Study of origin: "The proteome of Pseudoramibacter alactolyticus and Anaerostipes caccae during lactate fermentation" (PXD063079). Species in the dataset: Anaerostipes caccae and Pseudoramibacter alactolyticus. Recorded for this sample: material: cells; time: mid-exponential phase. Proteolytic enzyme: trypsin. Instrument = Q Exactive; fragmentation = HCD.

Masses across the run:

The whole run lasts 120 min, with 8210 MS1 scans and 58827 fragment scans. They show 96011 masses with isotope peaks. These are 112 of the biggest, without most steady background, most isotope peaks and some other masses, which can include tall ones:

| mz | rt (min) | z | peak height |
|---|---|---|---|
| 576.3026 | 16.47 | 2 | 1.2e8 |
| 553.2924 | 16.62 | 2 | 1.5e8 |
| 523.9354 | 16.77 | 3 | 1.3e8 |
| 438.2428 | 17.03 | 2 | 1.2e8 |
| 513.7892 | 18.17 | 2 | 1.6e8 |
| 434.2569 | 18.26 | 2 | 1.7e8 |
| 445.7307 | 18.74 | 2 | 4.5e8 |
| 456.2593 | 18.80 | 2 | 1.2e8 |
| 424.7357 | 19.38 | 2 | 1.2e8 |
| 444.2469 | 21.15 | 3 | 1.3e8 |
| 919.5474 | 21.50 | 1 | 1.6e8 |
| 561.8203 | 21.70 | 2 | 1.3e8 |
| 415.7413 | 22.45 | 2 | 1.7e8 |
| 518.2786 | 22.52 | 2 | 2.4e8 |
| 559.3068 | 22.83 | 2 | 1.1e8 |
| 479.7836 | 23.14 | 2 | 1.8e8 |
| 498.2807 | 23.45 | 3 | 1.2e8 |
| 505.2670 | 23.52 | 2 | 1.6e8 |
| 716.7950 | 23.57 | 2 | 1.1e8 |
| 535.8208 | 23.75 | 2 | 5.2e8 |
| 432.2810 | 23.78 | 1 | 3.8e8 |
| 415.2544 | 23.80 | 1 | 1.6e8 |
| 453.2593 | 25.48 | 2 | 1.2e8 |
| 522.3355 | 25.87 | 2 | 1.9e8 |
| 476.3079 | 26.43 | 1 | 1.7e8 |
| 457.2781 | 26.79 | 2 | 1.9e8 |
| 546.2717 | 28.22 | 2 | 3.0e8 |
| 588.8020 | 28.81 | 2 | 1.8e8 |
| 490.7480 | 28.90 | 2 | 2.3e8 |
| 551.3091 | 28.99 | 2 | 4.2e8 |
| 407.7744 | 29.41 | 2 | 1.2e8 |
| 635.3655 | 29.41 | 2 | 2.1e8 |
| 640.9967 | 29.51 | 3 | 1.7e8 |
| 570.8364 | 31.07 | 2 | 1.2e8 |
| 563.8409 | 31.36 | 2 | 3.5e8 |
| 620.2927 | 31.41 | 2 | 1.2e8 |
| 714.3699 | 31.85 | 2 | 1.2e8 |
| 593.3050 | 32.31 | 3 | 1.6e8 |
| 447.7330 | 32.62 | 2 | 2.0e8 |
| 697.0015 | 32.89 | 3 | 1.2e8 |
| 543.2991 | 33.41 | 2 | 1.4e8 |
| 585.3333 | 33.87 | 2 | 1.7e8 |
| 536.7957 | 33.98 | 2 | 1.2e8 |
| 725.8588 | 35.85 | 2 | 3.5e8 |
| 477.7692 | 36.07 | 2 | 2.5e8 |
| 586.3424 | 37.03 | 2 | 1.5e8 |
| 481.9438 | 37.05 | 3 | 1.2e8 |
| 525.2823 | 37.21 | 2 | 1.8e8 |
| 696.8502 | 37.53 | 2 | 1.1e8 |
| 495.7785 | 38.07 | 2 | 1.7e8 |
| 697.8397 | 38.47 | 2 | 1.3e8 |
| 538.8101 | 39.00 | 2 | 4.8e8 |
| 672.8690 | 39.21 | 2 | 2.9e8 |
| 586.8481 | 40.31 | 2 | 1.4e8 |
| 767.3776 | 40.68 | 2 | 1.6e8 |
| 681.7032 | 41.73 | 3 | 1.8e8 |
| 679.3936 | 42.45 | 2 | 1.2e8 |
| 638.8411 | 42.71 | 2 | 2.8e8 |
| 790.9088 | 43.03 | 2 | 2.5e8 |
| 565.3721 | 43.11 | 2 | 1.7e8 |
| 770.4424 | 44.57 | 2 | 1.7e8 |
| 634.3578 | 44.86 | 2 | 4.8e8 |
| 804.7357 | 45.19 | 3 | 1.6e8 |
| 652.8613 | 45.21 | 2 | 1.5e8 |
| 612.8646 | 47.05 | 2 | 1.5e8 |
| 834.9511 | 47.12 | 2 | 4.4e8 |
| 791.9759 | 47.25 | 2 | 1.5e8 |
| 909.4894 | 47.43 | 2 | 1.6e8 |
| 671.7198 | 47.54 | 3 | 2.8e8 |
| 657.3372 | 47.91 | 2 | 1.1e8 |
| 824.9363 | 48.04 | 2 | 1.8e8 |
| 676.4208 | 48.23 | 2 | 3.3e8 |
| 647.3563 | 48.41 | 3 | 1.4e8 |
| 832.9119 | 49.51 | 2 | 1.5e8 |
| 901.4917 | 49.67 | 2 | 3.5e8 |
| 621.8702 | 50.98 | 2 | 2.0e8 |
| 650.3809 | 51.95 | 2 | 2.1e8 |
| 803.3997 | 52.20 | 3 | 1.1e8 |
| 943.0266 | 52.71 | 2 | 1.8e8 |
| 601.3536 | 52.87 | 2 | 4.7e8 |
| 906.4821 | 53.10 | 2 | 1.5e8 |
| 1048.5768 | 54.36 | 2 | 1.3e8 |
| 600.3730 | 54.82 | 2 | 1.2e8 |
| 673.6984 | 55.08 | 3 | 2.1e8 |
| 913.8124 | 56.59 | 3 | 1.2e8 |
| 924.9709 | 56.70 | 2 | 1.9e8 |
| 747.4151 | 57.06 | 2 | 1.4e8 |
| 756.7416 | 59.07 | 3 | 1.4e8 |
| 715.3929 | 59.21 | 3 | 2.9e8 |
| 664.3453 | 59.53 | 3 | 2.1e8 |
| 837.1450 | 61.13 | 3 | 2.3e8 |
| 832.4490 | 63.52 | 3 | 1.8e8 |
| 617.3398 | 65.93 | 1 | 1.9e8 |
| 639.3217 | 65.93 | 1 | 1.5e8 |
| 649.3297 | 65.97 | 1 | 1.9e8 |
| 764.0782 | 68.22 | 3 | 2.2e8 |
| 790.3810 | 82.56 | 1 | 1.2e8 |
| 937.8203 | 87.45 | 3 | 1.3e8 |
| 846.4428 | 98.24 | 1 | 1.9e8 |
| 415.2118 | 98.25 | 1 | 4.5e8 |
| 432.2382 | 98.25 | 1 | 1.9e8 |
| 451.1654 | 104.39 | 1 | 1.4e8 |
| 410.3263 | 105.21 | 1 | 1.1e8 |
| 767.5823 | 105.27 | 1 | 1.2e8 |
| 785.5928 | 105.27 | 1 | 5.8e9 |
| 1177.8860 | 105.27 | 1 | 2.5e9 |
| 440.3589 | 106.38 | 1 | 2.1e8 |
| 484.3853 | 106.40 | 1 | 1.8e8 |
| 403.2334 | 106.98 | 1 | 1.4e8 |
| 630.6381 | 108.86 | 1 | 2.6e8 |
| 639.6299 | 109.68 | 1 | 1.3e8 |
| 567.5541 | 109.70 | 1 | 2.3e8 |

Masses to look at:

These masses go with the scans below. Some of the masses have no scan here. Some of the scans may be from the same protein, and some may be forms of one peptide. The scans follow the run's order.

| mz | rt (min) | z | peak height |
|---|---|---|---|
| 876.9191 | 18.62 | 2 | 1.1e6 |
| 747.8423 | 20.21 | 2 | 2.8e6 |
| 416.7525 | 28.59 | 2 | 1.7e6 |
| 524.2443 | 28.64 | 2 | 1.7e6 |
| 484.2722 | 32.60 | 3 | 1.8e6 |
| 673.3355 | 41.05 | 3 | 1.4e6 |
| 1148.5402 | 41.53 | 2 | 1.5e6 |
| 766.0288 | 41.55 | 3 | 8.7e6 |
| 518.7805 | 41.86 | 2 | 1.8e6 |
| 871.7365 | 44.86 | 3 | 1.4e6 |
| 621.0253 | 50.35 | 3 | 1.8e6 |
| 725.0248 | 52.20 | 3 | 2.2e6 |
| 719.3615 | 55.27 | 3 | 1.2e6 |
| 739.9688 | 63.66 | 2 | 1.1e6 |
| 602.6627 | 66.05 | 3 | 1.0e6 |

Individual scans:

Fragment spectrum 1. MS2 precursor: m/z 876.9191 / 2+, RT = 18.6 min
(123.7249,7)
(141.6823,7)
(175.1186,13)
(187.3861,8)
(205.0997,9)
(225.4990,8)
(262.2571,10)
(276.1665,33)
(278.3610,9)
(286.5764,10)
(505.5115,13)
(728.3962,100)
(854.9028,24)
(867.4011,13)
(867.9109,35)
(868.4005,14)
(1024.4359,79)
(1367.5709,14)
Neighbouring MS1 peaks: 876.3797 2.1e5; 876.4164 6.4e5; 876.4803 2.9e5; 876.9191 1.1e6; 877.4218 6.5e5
Plausible peptides:
#1 TRELIDSPTC[Carbamidomethyl]SSETR as its M+1 isotope (prob. 60%)
#2 anything else (prob. 40%)
Peak labels:
ion	m/z
y1	175.1186
y2	276.1665
b6	728.3962
p-H2O 2+	867.4011
p-NH3 2+	867.9109
y9	1024.4359

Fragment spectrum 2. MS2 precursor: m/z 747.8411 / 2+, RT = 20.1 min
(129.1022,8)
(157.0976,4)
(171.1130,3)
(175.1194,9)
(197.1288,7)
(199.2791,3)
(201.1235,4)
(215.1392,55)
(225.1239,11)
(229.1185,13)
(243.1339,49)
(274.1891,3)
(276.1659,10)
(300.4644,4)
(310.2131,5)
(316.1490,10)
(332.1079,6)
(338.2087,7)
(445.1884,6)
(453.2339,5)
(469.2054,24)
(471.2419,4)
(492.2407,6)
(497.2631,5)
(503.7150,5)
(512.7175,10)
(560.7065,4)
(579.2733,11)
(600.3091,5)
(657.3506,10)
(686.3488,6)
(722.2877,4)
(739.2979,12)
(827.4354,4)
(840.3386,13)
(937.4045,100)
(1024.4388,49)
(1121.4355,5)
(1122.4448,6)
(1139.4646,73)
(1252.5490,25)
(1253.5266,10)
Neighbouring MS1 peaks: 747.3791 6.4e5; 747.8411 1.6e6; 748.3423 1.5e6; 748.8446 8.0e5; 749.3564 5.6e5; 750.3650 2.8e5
Plausible peptides:
#1 ELIDSPTC[Carbamidomethyl]SSETR (prob. 99%)
Peak labels:
ion	m/z
y1	175.1194
int(ID-CO)	201.1235
a2	215.1392
b2-H2O	225.1239
int(ID)	229.1185
b2	243.1339
y2	276.1659
int(IDS)	316.1490
b3-H2O	338.2087
b4-H2O	453.2339
y8 2+	469.2054
b4	471.2419
y4	492.2407
y9-H2O 2+	503.7150
y9 2+	512.7175
y5	579.2733
y6	739.2979
y8	937.4045
y9	1024.4388
y10-NH3	1122.4448
y10	1139.4646
y11	1252.5490

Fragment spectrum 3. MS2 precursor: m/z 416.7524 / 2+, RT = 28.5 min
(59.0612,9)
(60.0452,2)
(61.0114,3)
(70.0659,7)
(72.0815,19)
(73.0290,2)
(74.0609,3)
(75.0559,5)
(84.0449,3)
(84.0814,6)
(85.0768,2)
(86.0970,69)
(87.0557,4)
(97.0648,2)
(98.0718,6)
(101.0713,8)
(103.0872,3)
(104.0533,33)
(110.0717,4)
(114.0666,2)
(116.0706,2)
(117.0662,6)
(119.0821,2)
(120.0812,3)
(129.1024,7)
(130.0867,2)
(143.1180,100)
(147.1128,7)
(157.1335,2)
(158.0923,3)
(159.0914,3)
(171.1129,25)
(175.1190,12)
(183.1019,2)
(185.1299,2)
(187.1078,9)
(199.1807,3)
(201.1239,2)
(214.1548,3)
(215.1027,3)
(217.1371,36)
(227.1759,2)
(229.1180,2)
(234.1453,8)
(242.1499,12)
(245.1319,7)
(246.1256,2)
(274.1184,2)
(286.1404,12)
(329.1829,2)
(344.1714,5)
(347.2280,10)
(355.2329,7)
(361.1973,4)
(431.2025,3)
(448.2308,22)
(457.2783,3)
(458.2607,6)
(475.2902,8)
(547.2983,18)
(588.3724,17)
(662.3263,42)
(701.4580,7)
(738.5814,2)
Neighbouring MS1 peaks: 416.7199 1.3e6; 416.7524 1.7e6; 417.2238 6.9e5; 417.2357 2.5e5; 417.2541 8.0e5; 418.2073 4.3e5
Plausible peptides:
#1 MLIQLSK (prob. 99%)
Peak labels:
ion	m/z
imm S	60.0452
imm Q-NH3	84.0449
imm K-NH3	84.0814
imm L/I	86.0970
imm Q	101.0713
imm M	104.0533
y1-H2O	129.1024
y1-NH3	130.0867
y1	147.1128
a2	217.1371
y2	234.1453
b2	245.1319
int(QLS)	329.1829
y3	347.2280
int(LIQ)	355.2329
y4-H2O	457.2783
y4-NH3	458.2607
y4	475.2902
y5	588.3724
y6	701.4580
Probable second peptide in the scan: GLDVSWR (2+, m/z 416.72): b2 171.1129, y1 175.1190, b3 286.1404, y2 361.1973, y3 448.2308, y4 547.2983, y5 662.3263

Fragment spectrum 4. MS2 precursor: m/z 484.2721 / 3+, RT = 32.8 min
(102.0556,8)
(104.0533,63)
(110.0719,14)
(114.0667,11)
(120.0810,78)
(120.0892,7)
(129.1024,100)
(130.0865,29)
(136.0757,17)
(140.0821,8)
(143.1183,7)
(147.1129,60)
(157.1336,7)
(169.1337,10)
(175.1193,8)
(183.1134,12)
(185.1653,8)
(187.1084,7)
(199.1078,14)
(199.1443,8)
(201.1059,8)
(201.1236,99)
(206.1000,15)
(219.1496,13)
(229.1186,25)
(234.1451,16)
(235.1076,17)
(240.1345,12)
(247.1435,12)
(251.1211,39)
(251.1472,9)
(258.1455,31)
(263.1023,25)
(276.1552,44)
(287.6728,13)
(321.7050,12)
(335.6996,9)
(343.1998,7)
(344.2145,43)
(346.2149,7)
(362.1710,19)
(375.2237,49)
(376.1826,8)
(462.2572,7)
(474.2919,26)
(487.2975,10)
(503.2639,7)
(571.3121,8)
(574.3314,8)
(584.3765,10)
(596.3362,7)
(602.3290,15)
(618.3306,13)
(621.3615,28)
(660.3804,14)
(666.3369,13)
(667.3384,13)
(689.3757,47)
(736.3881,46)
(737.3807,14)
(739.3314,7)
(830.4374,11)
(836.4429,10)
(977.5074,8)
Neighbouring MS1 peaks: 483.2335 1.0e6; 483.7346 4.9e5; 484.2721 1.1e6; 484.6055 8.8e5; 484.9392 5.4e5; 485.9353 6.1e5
Plausible peptides:
#1 MKKDVLDFVVEK (prob. 99%)
Peak labels:
ion	m/z
imm E	102.0556
imm M	104.0533
imm F	120.0810
y1-H2O	129.1024
y1-NH3	130.0865
y1	147.1129
y2-H2O	258.1455
y2	276.1552
int(KDV)	343.1998
int(FVV)	346.2149
int(DFV)	362.1710
y3	375.2237
y4	474.2919
b4	503.2639
y10 2+	596.3362
b5	602.3290
y5	621.3615
y11 2+	660.3804
y6	736.3881
b7	830.4374
b8	977.5074

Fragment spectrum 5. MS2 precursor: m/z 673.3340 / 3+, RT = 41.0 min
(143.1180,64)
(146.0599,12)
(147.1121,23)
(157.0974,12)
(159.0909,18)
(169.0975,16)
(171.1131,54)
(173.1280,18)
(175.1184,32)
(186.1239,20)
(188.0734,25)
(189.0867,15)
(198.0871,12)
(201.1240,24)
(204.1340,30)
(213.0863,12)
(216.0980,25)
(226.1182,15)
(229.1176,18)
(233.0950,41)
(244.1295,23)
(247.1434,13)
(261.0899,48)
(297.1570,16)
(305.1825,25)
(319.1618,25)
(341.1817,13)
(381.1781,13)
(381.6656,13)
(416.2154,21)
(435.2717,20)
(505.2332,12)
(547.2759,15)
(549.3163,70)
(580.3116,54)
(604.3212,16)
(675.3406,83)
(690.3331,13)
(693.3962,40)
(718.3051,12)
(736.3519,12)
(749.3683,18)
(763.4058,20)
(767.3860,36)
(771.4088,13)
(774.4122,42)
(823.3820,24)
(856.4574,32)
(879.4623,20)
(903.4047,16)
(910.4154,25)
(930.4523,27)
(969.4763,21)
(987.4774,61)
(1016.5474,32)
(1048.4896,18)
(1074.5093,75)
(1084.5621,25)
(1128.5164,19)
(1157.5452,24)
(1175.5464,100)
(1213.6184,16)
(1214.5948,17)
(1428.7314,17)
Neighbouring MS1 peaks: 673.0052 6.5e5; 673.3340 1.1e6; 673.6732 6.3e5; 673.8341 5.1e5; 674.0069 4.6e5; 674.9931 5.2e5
Plausible peptides:
#1 METN[Deamidated]ISKEDLYLFQTGK (prob. 85%)
#2 anything else (prob. 15%)
Peak labels:
ion	m/z
y1	147.1121
y2-H2O	186.1239
y2	204.1340
a2	233.0950
b2	261.0899
y3	305.1825
y4-NH3	416.2154
y5	580.3116
y6	693.3962
y13 2+	771.4088
y7	856.4574
y15 2+	879.4623
y9	1084.5621
y10	1213.6184
y12	1428.7314

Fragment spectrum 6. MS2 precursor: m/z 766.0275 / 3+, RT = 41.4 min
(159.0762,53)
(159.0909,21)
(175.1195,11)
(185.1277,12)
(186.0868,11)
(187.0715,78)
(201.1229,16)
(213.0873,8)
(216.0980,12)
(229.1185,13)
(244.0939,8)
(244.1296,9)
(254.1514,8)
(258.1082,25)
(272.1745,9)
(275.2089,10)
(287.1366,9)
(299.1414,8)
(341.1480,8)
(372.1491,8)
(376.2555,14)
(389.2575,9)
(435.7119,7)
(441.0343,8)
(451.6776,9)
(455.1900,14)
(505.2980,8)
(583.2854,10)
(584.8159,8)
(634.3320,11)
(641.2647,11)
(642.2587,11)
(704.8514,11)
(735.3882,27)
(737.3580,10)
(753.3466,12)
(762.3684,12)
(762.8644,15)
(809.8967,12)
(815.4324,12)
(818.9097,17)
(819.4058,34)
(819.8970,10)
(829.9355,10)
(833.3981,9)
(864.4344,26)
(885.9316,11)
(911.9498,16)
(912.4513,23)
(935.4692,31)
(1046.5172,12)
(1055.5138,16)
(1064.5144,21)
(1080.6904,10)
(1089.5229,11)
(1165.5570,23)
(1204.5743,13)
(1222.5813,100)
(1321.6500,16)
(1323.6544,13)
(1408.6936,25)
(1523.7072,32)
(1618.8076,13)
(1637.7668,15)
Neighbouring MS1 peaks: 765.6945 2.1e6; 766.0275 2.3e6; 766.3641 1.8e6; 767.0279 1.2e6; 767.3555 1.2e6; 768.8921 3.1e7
Plausible peptides:
#1 DAANTWLDSVGTEAETEETKK as its M+1 isotope (prob. 99%)
Peak labels:
ion	m/z
a2	159.0762
imm W	159.0909
int(AN)	186.0868
b2	187.0715
int(LD-CO)	201.1229
int(NT)	216.0980
int(LD)	229.1185
int(SVG)	244.1296
b3	258.1082
y2	275.2089
int(ANT)	287.1366
b4	372.1491
y3	376.2555
b5-H2O	455.1900
y4	505.2980
y10 2+	583.2854
y5	634.3320
b6-H2O	641.2647
b6-NH3	642.2587
y13 2+	704.8514
y6	735.3882
y14-H2O 2+	753.3466
y14 2+	762.3684
y14 2+ isotope	762.8644
y15-H2O 2+	809.8967
y15 2+	818.9097
y15 2+ isotope	819.4058
y7	864.4344
y16 2+	911.9498
y16 2+ isotope	912.4513
y8	935.4692
y9-H2O	1046.5172
y9	1064.5144
y10	1165.5570
y11-H2O	1204.5743
y11	1222.5813
y12	1321.6500
y13	1408.6936
y14	1523.7072

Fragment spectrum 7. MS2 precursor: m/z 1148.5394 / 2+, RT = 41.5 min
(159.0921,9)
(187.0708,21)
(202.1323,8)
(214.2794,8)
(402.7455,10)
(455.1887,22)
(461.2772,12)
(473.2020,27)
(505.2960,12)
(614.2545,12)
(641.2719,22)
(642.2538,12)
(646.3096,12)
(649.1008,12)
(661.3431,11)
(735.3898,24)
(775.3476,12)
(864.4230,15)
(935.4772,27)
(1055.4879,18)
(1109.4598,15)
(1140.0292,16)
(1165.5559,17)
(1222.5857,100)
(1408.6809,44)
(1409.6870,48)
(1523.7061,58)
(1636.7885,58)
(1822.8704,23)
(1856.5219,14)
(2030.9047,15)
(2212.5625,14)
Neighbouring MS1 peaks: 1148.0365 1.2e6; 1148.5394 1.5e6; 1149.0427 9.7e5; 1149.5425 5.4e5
Plausible peptides:
#1 DAANTWLDSVGTEAETEETKK as its M+1 isotope (prob. 99%)
Peak labels:
ion	m/z
imm W	159.0921
b2	187.0708
b5-H2O	455.1887
b5	473.2020
y4	505.2960
b6-H2O	641.2719
b6-NH3	642.2538
y6	735.3898
y7	864.4230
y8	935.4772
b10-H2O	1055.4879
y10	1165.5559
y11	1222.5857
y13	1408.6809
y13 isotope	1409.6870
y14	1523.7061
y15	1636.7885
y16	1822.8704

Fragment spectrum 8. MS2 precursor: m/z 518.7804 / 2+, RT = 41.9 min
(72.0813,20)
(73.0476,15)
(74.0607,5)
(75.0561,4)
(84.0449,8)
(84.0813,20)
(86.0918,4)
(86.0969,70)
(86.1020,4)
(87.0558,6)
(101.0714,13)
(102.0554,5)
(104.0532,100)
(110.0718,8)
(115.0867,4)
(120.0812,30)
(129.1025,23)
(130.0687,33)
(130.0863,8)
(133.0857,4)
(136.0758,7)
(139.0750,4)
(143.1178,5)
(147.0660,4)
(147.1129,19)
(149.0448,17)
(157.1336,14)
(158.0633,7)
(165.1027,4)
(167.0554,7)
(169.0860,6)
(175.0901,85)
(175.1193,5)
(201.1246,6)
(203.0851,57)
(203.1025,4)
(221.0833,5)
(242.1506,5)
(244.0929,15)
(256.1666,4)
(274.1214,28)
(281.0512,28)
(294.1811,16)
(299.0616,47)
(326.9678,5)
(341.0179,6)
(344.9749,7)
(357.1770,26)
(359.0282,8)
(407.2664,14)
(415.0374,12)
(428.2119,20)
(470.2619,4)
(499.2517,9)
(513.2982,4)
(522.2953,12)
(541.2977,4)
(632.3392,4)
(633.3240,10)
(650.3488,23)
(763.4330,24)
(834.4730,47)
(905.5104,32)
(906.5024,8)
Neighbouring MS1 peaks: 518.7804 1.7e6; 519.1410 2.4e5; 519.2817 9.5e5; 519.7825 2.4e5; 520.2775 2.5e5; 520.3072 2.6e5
Plausible peptides:
#1 MAAIQDIFK (prob. 99%)
Peak labels:
ion	m/z
imm Q-NH3	84.0449
imm K-NH3	84.0813
imm L/I	86.0969
imm Q	101.0714
imm M	104.0532
imm F	120.0812
y1-H2O	129.1025
y1-NH3	130.0863
y1	147.1129
a2	175.0901
b2	203.0851
int(IQ)	242.1506
int(QD)	244.0929
int(AAI)	256.1666
b3	274.1214
y2	294.1811
int(IQD)	357.1770
y3	407.2664
int(AIQD)	428.2119
int(IQDI)	470.2619
y4	522.2953
y5-H2O	632.3392
y5-NH3	633.3240
y5	650.3488
y6	763.4330
y7	834.4730
y8	905.5104

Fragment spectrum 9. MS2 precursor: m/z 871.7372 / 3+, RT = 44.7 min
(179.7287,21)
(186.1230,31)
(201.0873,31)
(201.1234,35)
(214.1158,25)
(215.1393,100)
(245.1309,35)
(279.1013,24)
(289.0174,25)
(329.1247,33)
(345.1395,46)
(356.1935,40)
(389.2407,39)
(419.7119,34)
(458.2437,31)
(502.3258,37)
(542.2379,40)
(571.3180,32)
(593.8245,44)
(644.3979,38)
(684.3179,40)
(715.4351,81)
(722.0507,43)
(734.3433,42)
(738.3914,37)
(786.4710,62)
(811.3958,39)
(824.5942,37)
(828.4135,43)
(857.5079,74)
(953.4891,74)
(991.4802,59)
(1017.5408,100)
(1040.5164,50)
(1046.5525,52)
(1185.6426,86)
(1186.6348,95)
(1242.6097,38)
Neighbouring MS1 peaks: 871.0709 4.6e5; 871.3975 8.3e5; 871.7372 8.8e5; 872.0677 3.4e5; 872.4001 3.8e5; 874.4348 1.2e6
Plausible peptides:
#1 EIKAEGAEYC[Carbamidomethyl]DC[Carbamidomethyl]PAC[Carbamidomethyl]AAAAAILEK as its M+2 isotope (prob. 90%)
Peak labels:
ion	m/z
int(AE)	201.0873
a2	215.1393
y3	389.2407
y4	502.3258
int(PAC[Carbamidomethyl]AAA)	542.2379
b5	571.3180
y6	644.3979
y7	715.4351
y8	786.4710
b8-NH3	811.3958
b8	828.4135
y9	857.5079
b9	991.4802
y10	1017.5408
y12	1185.6426

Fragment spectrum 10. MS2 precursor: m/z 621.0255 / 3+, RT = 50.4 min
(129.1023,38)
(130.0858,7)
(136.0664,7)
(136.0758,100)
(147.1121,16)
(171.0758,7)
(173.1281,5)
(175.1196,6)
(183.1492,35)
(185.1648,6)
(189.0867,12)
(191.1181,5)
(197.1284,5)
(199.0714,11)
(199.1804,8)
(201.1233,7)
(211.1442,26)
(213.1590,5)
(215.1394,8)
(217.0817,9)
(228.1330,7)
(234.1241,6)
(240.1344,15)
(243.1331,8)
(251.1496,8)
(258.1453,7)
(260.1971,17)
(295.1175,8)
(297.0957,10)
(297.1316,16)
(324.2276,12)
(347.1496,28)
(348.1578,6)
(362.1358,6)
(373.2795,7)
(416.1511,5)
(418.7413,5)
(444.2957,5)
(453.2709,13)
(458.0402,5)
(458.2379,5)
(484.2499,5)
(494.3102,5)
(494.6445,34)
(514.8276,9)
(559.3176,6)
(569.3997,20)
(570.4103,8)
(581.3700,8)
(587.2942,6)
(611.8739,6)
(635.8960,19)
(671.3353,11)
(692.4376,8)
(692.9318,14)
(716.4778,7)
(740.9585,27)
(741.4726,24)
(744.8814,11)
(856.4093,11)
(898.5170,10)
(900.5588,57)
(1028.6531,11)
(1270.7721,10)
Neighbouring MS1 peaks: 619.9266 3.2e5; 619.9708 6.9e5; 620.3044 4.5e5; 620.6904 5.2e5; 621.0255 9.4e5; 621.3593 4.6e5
Plausible peptides:
#1 ESYPILEKPSFPVILK as its M+1 isotope (prob. 99%)
Peak labels:
ion	m/z
y1-H2O	129.1023
y1-NH3	130.0858
imm Y	136.0758
y1	147.1121
int(PI-CO)	183.1492
int(VI-CO)	185.1648
a2	189.0867
int(PV)	197.1284
b2-H2O	199.0714
int(PI)	211.1442
int(VI)	213.1590
int(LE-CO)	215.1394
b2	217.0817
int(EK-H2O)	240.1344
int(LE)	243.1331
int(EK)	258.1453
y2	260.1971
int(PIL)	324.2276
int(SYP)	348.1578
b3-H2O	362.1358
y3	373.2795
int(PILE)	453.2709
y13 3+	494.3102
y13 3+ isotope	494.6445
y9 2+	514.8276
y5	569.3997
y11 2+	635.8960
y12 2+	692.4376
y6	716.4778
y13 2+	740.9585
y8	900.5588
y9	1028.6531
y11	1270.7721

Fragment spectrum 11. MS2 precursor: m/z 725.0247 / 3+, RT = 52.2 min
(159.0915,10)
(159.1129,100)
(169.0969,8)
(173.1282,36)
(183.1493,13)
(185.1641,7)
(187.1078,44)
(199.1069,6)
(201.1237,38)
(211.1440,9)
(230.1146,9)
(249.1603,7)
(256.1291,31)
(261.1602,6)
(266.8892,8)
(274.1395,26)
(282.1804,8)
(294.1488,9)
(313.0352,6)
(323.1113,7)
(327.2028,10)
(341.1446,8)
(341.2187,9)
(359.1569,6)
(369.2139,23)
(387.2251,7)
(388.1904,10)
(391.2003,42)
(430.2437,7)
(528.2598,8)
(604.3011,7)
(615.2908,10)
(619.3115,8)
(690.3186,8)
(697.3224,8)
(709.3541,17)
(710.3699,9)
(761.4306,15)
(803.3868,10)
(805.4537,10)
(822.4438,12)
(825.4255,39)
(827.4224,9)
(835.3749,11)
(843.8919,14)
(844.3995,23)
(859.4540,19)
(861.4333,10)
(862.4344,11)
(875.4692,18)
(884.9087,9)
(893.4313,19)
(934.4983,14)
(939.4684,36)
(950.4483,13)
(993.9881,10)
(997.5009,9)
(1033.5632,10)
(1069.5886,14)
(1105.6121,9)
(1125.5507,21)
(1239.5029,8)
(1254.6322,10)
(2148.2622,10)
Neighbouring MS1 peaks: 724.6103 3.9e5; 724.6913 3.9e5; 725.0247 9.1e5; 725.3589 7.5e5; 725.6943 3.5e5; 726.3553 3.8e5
Plausible peptides:
#1 SVSLVGDFNQWNPLSHPM[Oxidation]K as its M+1 isotope (prob. 98%)
Peak labels:
ion	m/z
imm W	159.0915
a2	159.1129
b2-H2O	169.0969
int(SL-CO)	173.1282
int(PL-CO)	183.1493
b2	187.1078
int(SL)	201.1237
int(PL)	211.1440
b3-H2O	256.1291
b3	274.1395
y2	294.1488
y3-CH4SO	327.2028
b4-H2O	369.2139
b4	387.2251
y3	391.2003
y4	528.2598
y5	615.2908
y6-H2O	710.3699
y7-CH4SO	761.4306
y7	825.4255
y14-NH3 2+	835.3749
y14 2+	843.8919
y14 2+ isotope	844.3995
y8-CH4SO	875.4692
y15-NH3 2+	884.9087
y15 2+	893.4313
y8	939.4684
y9	1125.5507

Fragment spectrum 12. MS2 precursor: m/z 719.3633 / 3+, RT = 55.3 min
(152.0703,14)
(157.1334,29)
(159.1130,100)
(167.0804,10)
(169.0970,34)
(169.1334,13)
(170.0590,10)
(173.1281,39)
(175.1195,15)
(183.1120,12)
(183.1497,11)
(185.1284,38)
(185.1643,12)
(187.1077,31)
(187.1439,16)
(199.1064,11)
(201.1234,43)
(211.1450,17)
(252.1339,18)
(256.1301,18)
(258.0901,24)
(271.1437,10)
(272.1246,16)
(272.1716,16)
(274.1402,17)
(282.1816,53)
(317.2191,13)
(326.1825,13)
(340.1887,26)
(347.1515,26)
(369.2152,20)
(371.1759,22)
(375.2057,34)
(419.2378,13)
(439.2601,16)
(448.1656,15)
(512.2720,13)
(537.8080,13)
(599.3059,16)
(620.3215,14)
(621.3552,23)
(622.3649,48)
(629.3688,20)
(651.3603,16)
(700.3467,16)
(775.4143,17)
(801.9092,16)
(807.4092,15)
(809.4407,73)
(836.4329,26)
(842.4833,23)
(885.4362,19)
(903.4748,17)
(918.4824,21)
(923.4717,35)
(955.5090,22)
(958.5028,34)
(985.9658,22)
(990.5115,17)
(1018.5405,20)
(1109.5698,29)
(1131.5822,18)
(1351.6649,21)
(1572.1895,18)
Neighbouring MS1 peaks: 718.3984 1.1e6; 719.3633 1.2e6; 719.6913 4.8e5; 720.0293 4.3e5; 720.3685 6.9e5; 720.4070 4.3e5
Plausible peptides:
#1 SVSLVGDFNQWNPLSHPMK (prob. 99%)
Peak labels:
ion	m/z
a2	159.1130
b2-H2O	169.0970
b2	187.1077
b3-H2O	256.1301
int(VGD)	272.1246
b3	274.1402
b4-H2O	369.2152
y3	375.2057
y4	512.2720
y5	599.3059
y7	809.4407
y15 2+	885.4362
y8	923.4717
y9	1109.5698
y11	1351.6649

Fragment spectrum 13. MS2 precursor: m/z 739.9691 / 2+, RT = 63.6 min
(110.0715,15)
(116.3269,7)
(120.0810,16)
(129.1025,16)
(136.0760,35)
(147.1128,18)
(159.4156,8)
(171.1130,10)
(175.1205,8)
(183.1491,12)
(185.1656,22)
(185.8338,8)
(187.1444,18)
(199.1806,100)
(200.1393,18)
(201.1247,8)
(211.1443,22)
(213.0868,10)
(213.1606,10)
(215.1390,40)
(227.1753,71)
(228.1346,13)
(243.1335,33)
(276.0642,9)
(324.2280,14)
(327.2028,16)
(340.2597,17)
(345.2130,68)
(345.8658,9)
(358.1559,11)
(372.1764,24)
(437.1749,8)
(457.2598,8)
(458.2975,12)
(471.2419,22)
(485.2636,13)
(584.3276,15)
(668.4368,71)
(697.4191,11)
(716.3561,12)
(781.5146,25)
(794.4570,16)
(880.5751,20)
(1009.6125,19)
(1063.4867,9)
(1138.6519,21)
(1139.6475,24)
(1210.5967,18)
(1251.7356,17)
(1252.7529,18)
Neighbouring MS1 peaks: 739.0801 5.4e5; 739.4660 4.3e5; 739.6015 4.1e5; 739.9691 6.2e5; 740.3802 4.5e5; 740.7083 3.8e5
Plausible peptides:
#1 LILEEVIPLLPTK as its M+1 isotope (prob. 99%)
Peak labels:
ion	m/z
y1-H2O	129.1025
y1	147.1128
int(IP-CO)	183.1491
int(VI-CO)	185.1656
a2	199.1806
int(IP)	211.1443
int(VI)	213.1606
int(LE-CO)	215.1390
b2	227.1753
int(LE)	243.1335
int(IPL)	324.2280
y3-H2O	327.2028
b3	340.2597
y3	345.2130
int(LEE)	372.1764
y4	458.2975
int(LEEV)	471.2419
int(ILEE)	485.2636
y6	668.4368
b6	697.4191
y7	781.5146
y8	880.5751
y9	1009.6125
y10	1138.6519
y10 isotope	1139.6475
y11	1251.7356

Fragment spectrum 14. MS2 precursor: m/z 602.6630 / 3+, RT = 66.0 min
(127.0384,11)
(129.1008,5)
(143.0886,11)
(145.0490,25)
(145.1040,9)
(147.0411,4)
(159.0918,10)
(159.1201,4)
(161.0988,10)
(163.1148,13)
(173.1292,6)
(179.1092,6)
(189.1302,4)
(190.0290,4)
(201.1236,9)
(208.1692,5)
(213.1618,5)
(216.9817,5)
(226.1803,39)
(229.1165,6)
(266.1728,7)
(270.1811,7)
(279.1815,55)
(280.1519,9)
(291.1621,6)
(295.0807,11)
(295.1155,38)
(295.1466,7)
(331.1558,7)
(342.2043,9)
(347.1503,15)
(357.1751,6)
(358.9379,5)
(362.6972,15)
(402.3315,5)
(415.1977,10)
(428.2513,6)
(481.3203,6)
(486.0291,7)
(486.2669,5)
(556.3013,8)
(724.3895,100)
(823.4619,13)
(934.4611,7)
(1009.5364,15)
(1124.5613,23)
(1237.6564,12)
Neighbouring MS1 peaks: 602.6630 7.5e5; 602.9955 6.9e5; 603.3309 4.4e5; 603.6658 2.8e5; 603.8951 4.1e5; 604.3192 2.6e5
Plausible peptides:
#1 ADIGVILDWVPAHFPR (prob. 90%)
Peak labels:
ion	m/z
imm W	159.0918
int(IGV)	270.1811
int(ILD)	342.2043
b4	357.1751
y6 2+	362.6972
int(LDW)	415.1977
y4	556.3013
y6	724.3895
y7	823.4619
y8	1009.5364
y9	1124.5613
y10	1237.6564

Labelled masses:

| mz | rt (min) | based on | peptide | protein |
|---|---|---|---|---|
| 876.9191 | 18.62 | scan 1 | TRELIDSPTC[Carbamidomethyl]SSETR as its M+1 isotope (uncertain) | Molecular chaperone Hsp90 (B0MJ31), if the peptide is right |
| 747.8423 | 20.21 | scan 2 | ELIDSPTC[Carbamidomethyl]SSETR | Molecular chaperone Hsp90 (B0MJ31) |
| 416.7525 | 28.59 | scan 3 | MLIQLSK | ACR, COG1399 (B0M9W9) |
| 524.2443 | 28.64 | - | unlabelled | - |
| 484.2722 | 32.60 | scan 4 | MKKDVLDFVVEK | Molecular chaperone Hsp90 (B0MJ31) |
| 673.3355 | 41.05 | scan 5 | METN[Deamidated]ISKEDLYLFQTGK | glgB |
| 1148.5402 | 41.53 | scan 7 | DAANTWLDSVGTEAETEETKK as its M+1 isotope | Molecular chaperone Hsp90 (B0MJ31) |
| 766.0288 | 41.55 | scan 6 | DAANTWLDSVGTEAETEETKK as its M+1 isotope | Molecular chaperone Hsp90 (B0MJ31) |
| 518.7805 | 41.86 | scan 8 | MAAIQDIFK | ACR, COG1399 (B0M9W9) |
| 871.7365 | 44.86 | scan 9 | EIKAEGAEYC[Carbamidomethyl]DC[Carbamidomethyl]PAC[Carbamidomethyl]AAAAAILEK as its M+2 isotope | Molecular chaperone Hsp90 (B0MJ31) |
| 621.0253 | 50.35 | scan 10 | ESYPILEKPSFPVILK as its M+1 isotope | ACR, COG1399 (B0M9W9) |
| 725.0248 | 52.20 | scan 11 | SVSLVGDFNQWNPLSHPM[Oxidation]K as its M+1 isotope | glgB |
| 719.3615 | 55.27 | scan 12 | SVSLVGDFNQWNPLSHPMK | glgB |
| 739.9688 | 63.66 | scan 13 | LILEEVIPLLPTK as its M+1 isotope | ACR, COG1399 (B0M9W9) |
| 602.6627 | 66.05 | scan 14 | ADIGVILDWVPAHFPR | glgB |

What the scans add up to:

- Scans 2, 4, 6, 7 and 9: 4 peptides of Molecular chaperone Hsp90 (ANACAC_03636, B0MJ31, Anaerostipes caccae). These scans cover residues 1-12, 15-48 and 90-113 of its 117 residues. Scan 1 may belong here too.
- Scans 3, 8, 10 and 13: 4 peptides of ACR, COG1399 (ANACAC_00342, B0M9W9, Anaerostipes caccae). These scans cover residues 1-7, 32-47, 113-125 and 159-167 of its 172 residues.
- Scans 5, 11, 12 and 14: 3 peptides of 1,4-alpha-glucan branching enzyme GlgB (glgB, B0M9W1, Anaerostipes caccae). These scans cover residues 1-17, 47-65 and 231-246 of its 766 residues.